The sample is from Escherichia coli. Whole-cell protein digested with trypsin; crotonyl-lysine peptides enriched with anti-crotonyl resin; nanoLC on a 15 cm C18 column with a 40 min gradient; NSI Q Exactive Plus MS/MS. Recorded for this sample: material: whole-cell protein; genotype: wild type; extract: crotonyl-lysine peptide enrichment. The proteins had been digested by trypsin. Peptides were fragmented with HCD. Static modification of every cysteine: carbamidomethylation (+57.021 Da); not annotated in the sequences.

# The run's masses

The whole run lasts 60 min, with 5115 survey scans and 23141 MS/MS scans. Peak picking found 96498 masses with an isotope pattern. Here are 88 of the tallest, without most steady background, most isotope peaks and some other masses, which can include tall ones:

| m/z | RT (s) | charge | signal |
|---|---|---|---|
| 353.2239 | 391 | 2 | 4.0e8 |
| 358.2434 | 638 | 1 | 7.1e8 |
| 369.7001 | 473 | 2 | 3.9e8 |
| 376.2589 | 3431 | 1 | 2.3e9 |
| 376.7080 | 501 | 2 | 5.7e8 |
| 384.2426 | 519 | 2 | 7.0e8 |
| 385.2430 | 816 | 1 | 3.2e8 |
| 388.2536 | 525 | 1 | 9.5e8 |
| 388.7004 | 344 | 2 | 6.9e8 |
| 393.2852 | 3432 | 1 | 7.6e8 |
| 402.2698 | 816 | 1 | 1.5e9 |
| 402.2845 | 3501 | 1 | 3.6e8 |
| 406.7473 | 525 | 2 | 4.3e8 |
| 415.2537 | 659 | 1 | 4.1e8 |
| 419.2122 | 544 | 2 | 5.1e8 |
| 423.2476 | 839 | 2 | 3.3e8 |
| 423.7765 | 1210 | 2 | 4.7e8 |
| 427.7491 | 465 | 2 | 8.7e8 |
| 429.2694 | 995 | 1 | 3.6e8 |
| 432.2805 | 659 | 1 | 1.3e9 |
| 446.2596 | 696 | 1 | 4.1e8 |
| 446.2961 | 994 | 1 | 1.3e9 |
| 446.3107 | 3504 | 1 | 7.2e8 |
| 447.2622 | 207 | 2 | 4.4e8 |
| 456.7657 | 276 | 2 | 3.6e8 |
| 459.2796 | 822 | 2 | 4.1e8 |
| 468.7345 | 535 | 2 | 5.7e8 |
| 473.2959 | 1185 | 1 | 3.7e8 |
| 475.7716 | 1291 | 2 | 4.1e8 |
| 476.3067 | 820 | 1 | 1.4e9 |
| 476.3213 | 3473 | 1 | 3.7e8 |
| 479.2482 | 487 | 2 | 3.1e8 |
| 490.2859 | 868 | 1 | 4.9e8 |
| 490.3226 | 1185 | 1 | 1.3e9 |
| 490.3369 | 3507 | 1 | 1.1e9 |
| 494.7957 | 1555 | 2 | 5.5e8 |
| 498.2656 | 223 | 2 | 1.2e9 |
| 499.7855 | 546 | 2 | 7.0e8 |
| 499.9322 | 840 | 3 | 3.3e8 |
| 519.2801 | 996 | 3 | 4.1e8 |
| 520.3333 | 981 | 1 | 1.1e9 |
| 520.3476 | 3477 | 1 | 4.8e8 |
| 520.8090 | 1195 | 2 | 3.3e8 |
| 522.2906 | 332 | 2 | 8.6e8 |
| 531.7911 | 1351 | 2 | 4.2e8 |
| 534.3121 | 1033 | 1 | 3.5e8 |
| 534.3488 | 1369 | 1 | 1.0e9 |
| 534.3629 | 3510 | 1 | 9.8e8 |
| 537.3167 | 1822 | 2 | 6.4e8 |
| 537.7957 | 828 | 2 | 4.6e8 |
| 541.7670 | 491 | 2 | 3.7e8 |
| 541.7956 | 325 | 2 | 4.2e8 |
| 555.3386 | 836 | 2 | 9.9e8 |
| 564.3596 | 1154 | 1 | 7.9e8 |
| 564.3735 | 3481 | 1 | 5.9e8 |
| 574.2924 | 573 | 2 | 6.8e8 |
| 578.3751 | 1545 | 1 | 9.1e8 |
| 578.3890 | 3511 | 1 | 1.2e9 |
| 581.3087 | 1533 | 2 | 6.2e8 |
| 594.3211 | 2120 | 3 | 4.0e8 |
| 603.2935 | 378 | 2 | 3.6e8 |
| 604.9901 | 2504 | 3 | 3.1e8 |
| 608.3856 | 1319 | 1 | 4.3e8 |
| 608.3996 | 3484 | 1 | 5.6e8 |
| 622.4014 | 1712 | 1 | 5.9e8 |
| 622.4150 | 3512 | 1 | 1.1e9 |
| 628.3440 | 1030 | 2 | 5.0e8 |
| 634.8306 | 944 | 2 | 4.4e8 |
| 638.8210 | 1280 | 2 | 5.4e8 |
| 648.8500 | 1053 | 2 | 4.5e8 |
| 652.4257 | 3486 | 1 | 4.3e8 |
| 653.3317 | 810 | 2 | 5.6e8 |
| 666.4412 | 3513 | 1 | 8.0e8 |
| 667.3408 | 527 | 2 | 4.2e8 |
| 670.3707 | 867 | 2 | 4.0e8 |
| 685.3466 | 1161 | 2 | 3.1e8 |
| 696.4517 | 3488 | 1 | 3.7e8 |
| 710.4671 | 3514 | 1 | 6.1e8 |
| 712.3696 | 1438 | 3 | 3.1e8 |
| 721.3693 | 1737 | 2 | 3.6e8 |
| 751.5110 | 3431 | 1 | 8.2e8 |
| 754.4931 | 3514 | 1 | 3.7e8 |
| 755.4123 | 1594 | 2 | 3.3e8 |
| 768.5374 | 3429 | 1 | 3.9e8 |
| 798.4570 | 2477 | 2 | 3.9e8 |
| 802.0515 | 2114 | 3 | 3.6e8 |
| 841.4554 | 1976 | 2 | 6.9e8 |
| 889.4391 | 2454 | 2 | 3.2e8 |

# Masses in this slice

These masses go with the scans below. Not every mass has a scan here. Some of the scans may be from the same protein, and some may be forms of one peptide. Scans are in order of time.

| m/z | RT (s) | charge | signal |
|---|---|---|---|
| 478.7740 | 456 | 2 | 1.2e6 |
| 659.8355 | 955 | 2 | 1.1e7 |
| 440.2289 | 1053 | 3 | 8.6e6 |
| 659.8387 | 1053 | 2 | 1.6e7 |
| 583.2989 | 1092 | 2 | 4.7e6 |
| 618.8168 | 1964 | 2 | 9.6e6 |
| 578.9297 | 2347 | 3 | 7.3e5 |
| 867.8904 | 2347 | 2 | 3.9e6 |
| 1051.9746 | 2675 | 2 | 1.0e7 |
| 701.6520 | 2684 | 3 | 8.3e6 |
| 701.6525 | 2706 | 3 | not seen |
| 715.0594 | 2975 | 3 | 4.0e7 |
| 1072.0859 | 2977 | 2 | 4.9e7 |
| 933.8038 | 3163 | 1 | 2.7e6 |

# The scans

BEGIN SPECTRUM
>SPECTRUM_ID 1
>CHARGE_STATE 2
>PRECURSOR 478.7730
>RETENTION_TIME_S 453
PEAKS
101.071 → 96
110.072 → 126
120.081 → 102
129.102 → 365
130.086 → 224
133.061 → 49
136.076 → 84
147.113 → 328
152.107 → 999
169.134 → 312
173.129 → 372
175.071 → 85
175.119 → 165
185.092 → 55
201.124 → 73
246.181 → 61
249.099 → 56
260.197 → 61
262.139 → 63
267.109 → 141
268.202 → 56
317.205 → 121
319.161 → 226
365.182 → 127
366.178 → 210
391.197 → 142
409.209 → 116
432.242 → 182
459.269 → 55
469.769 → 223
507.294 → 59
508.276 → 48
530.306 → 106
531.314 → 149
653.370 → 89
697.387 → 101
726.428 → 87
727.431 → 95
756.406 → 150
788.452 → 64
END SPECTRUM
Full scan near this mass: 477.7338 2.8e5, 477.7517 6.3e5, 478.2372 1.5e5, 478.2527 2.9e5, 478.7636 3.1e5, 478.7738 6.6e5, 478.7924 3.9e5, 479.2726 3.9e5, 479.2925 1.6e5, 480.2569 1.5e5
Best match: QTK[+68.0262]VLGDK, probability 90%
Protein: Enolase (eno, P0A6Q1)
Fragment assignments: {"a1+": 101.07, "y1-H2O+": 129.10, "y1-NH3+": 130.09, "y1+": 147.11, "y2+": 262.14, "y3+": 319.16, "b3-NH3+": 409.21, "y4+": 432.24, "parent-H2O++": 469.77, "b4-H2O+": 507.29, "b4-NH3+": 508.28, "y5+": 531.31, "y6+": 727.43}

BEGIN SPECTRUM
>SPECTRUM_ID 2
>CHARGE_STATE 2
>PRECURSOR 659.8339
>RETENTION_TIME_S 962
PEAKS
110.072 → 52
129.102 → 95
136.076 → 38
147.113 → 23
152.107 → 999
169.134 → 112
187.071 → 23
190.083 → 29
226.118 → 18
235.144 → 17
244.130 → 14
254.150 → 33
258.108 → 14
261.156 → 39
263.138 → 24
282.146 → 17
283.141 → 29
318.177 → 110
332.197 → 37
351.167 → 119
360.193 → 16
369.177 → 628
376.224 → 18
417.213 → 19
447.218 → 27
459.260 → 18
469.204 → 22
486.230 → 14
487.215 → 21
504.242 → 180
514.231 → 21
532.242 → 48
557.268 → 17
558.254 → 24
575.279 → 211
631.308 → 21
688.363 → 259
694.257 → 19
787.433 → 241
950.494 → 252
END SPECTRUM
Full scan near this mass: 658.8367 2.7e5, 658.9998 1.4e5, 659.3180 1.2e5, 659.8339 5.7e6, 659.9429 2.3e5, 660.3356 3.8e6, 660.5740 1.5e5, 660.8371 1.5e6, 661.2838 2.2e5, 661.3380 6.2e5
Best match: DGK[+68.0262]YVLAGEGNK, probability 99%
Protein: Enolase (eno, P0A6Q1)
Fragment assignments: {"y1-H2O+": 129.10, "immonium Y": 136.08, "y1+": 147.11, "int(GE)": 187.07, "int(YV-CO)": 235.14, "y2-NH3+": 244.13, "int(GK[+68.0262])": 254.15, "int(AGE)": 258.11, "y2+": 261.16, "int(YV)": 263.14, "y3+": 318.18, "int(K[+68.0262]Y-CO)": 332.20, "b3-H2O+": 351.17, "int(K[+68.0262]Y)": 360.19, "b3+": 369.18, "int(YVL)": 376.22, "int(GK[+68.0262]Y)": 417.21, "y4+": 447.22, "int(K[+68.0262]YV)": 459.26, "y5-H2O+": 486.23, "y5-NH3+": 487.22, "y5+": 504.24, "b4-H2O+": 514.23, "b4+": 532.24, "y6-H2O+": 557.27, "y6-NH3+": 558.25, "y6+": 575.28, "b5+": 631.31, "y7+": 688.36, "y8+": 787.43, "y9+": 950.49}

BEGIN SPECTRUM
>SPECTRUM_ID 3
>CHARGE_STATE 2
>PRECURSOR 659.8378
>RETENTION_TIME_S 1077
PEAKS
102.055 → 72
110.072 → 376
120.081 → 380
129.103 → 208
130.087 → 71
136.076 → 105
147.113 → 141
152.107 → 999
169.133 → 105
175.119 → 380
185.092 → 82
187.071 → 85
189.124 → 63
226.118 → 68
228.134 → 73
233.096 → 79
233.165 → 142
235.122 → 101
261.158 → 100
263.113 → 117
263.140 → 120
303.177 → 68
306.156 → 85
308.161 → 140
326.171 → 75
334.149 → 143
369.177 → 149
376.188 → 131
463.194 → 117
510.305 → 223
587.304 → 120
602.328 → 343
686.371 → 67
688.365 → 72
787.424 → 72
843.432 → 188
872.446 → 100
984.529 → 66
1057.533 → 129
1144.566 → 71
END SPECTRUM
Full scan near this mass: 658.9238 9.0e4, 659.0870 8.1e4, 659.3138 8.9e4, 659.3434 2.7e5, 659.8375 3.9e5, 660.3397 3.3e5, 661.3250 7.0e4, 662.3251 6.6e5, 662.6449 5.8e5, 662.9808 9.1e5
The same precursor as scan 2, but 2 min later. Shared peaks include scan 2's b3+, y1+, y2+, y7+ and y8+.
Best match: DGK[+68.0262]YVLAGEGNK, probability 99%
Protein: Enolase (eno, P0A6Q1)
Fragment assignments: {"immonium E": 102.06, "y1-H2O+": 129.10, "y1-NH3+": 130.09, "immonium Y": 136.08, "y1+": 147.11, "y2+": 261.16, "b3+": 369.18, "y11++": 602.33, "y7+": 688.37, "y8+": 787.42, "b8+": 872.45}

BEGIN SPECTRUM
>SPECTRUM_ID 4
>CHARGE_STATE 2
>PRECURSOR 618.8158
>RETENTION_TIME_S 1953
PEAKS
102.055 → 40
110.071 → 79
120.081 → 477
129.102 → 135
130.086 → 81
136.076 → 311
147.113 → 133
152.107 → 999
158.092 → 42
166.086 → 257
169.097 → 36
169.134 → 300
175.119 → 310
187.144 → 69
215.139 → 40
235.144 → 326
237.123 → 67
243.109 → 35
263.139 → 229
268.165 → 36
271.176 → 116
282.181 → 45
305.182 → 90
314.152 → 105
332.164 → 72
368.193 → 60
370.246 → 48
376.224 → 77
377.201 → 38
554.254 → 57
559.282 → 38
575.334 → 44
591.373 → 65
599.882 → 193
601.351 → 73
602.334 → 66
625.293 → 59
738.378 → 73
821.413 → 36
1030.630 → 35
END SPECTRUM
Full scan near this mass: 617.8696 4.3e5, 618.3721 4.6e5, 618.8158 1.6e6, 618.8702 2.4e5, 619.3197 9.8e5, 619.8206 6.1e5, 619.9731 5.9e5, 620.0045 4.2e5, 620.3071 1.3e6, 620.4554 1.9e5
Best match: YVLAGEGNK[+68.0262]AF, probability 40%
Protein: Enolase (eno, P0A6Q1), if the peptide is right
Fragment assignments: {"immonium E": 102.06, "immonium F": 120.08, "immonium Y": 136.08, "y1+": 166.09, "a2+": 235.14, "y2+": 237.12, "b2+": 263.14, "int(GNK[+68.0262])": 368.19, "b3+": 376.22}

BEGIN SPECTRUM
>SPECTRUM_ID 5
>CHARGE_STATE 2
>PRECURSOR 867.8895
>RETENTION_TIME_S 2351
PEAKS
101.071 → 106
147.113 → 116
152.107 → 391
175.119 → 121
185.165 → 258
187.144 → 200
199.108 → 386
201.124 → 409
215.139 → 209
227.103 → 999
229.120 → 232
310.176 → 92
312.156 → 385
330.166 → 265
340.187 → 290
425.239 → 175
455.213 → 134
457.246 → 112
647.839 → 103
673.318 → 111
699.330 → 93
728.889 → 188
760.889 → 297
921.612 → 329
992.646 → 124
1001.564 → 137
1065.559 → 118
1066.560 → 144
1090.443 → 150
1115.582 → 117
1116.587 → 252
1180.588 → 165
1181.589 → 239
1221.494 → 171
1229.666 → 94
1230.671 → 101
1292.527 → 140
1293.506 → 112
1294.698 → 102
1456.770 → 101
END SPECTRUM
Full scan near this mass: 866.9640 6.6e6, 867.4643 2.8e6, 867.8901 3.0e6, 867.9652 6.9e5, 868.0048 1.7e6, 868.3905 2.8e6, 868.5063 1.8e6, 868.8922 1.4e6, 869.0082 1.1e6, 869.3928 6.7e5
Best match: DITLAMDCAASEFYK, probability 99%
Protein: Enolase (eno, P0A6Q1)
Fragment assignments: {"y1+": 147.11, "a2+": 201.12, "b2+": 229.12, "y2+": 310.18, "b3-H2O+": 312.16, "b3+": 330.17, "b4-H2O+": 425.24, "y3+": 457.25, "y5+": 673.32, "y9+": 1090.44, "y10+": 1221.49, "y11+": 1292.53}

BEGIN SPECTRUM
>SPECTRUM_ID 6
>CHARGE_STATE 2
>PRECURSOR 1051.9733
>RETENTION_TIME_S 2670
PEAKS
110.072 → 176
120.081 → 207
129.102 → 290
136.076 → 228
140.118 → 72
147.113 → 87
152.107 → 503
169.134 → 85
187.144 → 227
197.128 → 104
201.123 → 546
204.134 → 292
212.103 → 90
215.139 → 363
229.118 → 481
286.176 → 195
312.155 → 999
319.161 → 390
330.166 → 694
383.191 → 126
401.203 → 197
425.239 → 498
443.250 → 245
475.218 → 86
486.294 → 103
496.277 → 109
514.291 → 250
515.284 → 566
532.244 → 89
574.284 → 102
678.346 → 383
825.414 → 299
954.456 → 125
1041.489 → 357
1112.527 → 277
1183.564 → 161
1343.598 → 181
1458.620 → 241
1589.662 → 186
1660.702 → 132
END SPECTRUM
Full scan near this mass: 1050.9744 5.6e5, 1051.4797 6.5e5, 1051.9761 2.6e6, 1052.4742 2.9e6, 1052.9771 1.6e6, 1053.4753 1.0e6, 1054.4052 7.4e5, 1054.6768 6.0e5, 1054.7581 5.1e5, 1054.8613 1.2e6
Compared with scan 5, this peptide measures about 368.17 Da heavier. Shared peaks include that scan's b2+, b3+ and y1+. Shifted by that mass: scan 5's y2+ to 678.35 (y5+ here), y3+ to 825.41 (y6+ here), y5+ to 1041.49 (y8+ here), y9+ to 1458.62 (y12+ here), y10+ to 1589.66 (y13+ here).
Best match: DITLAMDCAASEFYK[+68.0262]DGK, probability 99%
Protein: Enolase (eno, P0A6Q1)
Fragment assignments: {"immonium F": 120.08, "y1-H2O+": 129.10, "immonium Y": 136.08, "y1+": 147.11, "int(IT-CO)": 187.14, "int(IT-H2O)": 197.13, "a2+": 201.12, "y2+": 204.13, "int(IT)": 215.14, "b2+": 229.12, "int(TLA)": 286.18, "b3-H2O+": 312.16, "y3+": 319.16, "b3+": 330.17, "b4-H2O+": 425.24, "b4+": 443.25, "int(YK[+68.0262]D)": 475.22, "a5+": 486.29, "b5-H2O+": 496.28, "b5+": 514.29, "y4+": 515.28, "int(YK[+68.0262]DG)": 532.24, "y5+": 678.35, "y6+": 825.41, "y7+": 954.46, "y8+": 1041.49, "y9+": 1112.53, "y10+": 1183.56, "y11+": 1343.60, "y12+": 1458.62, "y13+": 1589.66, "y14+": 1660.70}

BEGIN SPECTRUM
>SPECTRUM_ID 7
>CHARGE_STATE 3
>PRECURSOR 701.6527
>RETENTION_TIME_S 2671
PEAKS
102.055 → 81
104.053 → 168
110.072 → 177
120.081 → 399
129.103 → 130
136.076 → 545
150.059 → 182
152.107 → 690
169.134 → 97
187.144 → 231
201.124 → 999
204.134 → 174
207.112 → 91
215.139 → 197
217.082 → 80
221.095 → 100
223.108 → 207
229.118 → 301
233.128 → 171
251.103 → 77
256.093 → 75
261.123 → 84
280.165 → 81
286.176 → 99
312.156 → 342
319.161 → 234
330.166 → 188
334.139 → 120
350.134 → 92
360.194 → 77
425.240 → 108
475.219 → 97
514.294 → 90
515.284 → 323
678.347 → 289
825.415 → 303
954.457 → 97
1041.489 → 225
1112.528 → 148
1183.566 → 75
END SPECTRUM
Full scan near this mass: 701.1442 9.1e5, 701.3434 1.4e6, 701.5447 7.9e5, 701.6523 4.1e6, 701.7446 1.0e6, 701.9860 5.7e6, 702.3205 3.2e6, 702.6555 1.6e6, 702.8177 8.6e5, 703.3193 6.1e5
The same neutral mass as scan 6, at another charge and at about the same time. The peaks in common include scan 6's y3+, y4+, y5+, y6+, y7+, y8+, y9+ and y10+.
Best match: DITLAMDCAASEFYK[+68.0262]DGK, probability 99%
Protein: Enolase (eno, P0A6Q1)
Fragment assignments: {"immonium E": 102.06, "immonium M": 104.05, "immonium F": 120.08, "y1-H2O+": 129.10, "immonium Y": 136.08, "int(IT-CO)": 187.14, "a2+": 201.12, "y2+": 204.13, "int(IT)": 215.14, "int(SE)": 217.08, "b2+": 229.12, "int(TLA)": 286.18, "b3-H2O+": 312.16, "y3+": 319.16, "b3+": 330.17, "int(YK[+68.0262])": 360.19, "b4-H2O+": 425.24, "int(YK[+68.0262]D)": 475.22, "y4+": 515.28, "y5+": 678.35, "y6+": 825.42, "y7+": 954.46, "y8+": 1041.49, "y9+": 1112.53, "y10+": 1183.57}

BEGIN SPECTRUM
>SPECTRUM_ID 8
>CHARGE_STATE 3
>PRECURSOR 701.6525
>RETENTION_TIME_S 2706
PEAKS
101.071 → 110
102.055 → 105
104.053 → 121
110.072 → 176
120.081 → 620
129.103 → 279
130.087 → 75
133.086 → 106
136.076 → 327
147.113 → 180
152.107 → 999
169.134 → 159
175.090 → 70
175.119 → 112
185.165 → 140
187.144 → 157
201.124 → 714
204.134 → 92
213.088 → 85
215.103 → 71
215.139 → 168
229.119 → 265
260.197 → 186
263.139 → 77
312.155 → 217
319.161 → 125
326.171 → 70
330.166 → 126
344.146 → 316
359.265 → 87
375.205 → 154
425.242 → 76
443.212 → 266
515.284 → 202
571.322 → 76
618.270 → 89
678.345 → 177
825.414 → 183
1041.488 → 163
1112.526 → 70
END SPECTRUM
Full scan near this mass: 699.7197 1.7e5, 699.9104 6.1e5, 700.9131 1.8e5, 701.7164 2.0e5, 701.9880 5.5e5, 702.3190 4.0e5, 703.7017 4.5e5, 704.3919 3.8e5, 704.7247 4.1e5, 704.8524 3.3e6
Same precursor as scan 7. Recurring here: that scan's b3+, y2+, y3+, y4+, y5+, y6+, y8+ and y9+.
Best match: DITLAMDCAASEFYK[+68.0262]DGK, probability 99%
Protein: Enolase (eno, P0A6Q1)
Fragment assignments: {"immonium E": 102.06, "immonium M": 104.05, "immonium F": 120.08, "y1-H2O+": 129.10, "y1-NH3+": 130.09, "immonium Y": 136.08, "y1+": 147.11, "int(IT-CO)": 187.14, "a2+": 201.12, "y2+": 204.13, "int(IT)": 215.14, "b2+": 229.12, "b3-H2O+": 312.16, "y3+": 319.16, "b3+": 330.17, "b4-H2O+": 425.24, "y4+": 515.28, "y5+": 678.35, "y6+": 825.41, "y8+": 1041.49, "y9+": 1112.53}

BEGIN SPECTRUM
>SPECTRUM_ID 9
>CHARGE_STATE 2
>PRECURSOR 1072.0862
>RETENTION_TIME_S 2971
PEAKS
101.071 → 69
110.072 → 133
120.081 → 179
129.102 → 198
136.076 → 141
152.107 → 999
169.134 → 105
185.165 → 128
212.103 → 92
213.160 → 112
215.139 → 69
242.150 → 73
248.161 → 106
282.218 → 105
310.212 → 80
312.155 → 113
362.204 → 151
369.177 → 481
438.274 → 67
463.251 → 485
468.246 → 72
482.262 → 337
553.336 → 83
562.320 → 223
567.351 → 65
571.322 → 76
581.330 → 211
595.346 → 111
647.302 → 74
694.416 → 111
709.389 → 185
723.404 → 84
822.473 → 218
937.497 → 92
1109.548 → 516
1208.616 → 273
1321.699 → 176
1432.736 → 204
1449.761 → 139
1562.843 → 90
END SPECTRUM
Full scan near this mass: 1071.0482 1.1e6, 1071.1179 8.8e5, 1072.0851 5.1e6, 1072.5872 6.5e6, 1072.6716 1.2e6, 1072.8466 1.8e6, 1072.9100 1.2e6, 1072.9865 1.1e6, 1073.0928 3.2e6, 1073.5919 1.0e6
Best match: VLGDK[+68.0262]IQLVGDDLFVTNTK, probability 99%
Protein: Enolase (eno, P0A6Q1)
Fragment assignments: {"immonium Q": 101.07, "immonium F": 120.08, "y1-H2O+": 129.10, "a2+": 185.17, "b2+": 213.16, "int(IQ)": 242.15, "y2+": 248.16, "int(K[+68.0262]I-CO)": 282.22, "int(K[+68.0262]I)": 310.21, "int(DK[+68.0262])": 312.16, "y3+": 362.20, "int(GDK[+68.0262])": 369.18, "int(K[+68.0262]IQ)": 438.27, "y4+": 463.25, "int(LGDK[+68.0262])": 482.26, "a5+": 553.34, "y5+": 562.32, "b5+": 581.33, "b6+": 694.42, "y6+": 709.39, "b7+": 822.47, "y8+": 937.50, "y10+": 1109.55, "y11+": 1208.62, "b12+": 1321.70, "y13-NH3+": 1432.74, "y13+": 1449.76, "y14+": 1562.84}

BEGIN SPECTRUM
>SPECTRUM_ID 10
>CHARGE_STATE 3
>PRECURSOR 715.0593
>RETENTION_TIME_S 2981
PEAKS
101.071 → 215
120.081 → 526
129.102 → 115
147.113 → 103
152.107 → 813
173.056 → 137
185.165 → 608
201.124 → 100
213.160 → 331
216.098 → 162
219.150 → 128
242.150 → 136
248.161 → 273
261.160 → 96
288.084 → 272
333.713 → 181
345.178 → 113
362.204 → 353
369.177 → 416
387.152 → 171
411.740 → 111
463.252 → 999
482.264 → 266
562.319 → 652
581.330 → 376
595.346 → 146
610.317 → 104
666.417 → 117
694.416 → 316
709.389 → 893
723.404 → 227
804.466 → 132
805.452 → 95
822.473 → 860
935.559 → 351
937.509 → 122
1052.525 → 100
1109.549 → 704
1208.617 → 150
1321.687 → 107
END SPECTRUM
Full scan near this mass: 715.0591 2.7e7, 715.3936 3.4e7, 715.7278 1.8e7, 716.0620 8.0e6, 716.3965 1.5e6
The same neutral mass as scan 9, at another charge and at about the same time. Recurring here: scan 9's y2+, y3+, y4+, y5+, y6+, y8+, y10+ and y11+.
Best match: VLGDK[+68.0262]IQLVGDDLFVTNTK, probability 99%
Protein: Enolase (eno, P0A6Q1)
Fragment assignments: {"immonium Q": 101.07, "immonium F": 120.08, "y1-H2O+": 129.10, "y1+": 147.11, "int(GD)": 173.06, "a2+": 185.17, "int(VT)": 201.12, "b2+": 213.16, "int(TN)": 216.10, "int(IQ)": 242.15, "y2+": 248.16, "int(LF)": 261.16, "int(GDD)": 288.08, "y3-NH3+": 345.18, "y3+": 362.20, "int(GDK[+68.0262])": 369.18, "int(VGDD)": 387.15, "b7++": 411.74, "y4+": 463.25, "int(LGDK[+68.0262])": 482.26, "y5+": 562.32, "b5+": 581.33, "a6+": 666.42, "b6+": 694.42, "y6+": 709.39, "b7-H2O+": 804.47, "b7-NH3+": 805.45, "b7+": 822.47, "b8+": 935.56, "y8+": 937.51, "y9+": 1052.53, "y10+": 1109.55, "y11+": 1208.62}

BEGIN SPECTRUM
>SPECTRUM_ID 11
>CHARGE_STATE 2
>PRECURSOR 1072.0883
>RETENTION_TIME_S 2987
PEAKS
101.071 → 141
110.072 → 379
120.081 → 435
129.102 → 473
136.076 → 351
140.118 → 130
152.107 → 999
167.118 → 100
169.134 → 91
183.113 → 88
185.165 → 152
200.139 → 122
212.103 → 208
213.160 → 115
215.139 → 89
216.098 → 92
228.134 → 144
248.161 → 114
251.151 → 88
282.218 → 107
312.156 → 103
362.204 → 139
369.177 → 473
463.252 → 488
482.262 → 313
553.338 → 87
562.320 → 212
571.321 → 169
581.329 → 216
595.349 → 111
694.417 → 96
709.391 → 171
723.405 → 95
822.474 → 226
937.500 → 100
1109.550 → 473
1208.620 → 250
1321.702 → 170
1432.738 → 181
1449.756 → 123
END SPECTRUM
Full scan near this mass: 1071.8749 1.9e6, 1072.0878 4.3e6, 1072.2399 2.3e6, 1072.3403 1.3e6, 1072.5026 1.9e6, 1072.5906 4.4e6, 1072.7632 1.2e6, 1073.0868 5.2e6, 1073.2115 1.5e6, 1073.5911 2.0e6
The same precursor as scan 9 and at about the same time. Shared peaks include that scan's y3+, y4+, y5+, y6+, y8+, y10+, y11+ and y13+.
Best match: VLGDK[+68.0262]IQLVGDDLFVTNTK, probability 99%
Protein: Enolase (eno, P0A6Q1)
Fragment assignments: {"immonium Q": 101.07, "immonium F": 120.08, "y1-H2O+": 129.10, "a2+": 185.17, "b2+": 213.16, "int(TN)": 216.10, "y2+": 248.16, "int(DK[+68.0262])": 312.16, "y3+": 362.20, "int(GDK[+68.0262])": 369.18, "y4+": 463.25, "int(LGDK[+68.0262])": 482.26, "a5+": 553.34, "y5+": 562.32, "b5+": 581.33, "b6+": 694.42, "y6+": 709.39, "b7+": 822.47, "y8+": 937.50, "y10+": 1109.55, "y11+": 1208.62, "b12+": 1321.70, "y13-NH3+": 1432.74, "y13+": 1449.76}

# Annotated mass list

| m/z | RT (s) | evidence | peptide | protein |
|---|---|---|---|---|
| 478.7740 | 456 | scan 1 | QTK[+68.0262]VLGDK | eno |
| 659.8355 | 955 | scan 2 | DGK[+68.0262]YVLAGEGNK | eno |
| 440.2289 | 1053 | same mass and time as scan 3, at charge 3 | DGK[+68.0262]YVLAGEGNK | eno |
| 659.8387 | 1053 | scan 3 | DGK[+68.0262]YVLAGEGNK | eno |
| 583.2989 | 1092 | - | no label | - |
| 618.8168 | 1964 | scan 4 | YVLAGEGNK[+68.0262]AF (only a guess) | eno, if the peptide is right |
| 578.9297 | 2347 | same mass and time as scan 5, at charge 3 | DITLAMDCAASEFYK | eno |
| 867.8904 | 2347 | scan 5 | DITLAMDCAASEFYK | eno |
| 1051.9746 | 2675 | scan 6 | DITLAMDCAASEFYK[+68.0262]DGK | eno |
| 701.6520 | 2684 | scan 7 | DITLAMDCAASEFYK[+68.0262]DGK | eno |
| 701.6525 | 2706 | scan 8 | DITLAMDCAASEFYK[+68.0262]DGK | eno |
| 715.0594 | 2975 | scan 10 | VLGDK[+68.0262]IQLVGDDLFVTNTK | eno |
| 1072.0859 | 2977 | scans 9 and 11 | VLGDK[+68.0262]IQLVGDDLFVTNTK | eno |
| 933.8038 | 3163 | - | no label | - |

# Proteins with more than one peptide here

- Scans 1, 2, 3, 5, 6, 7, 8, 9, 10 and 11: 5 peptides of Enolase (eno, P0A6Q1). These scans cover residues 240-266 and 304-325 of its 432 residues. Scan 4 may belong here too.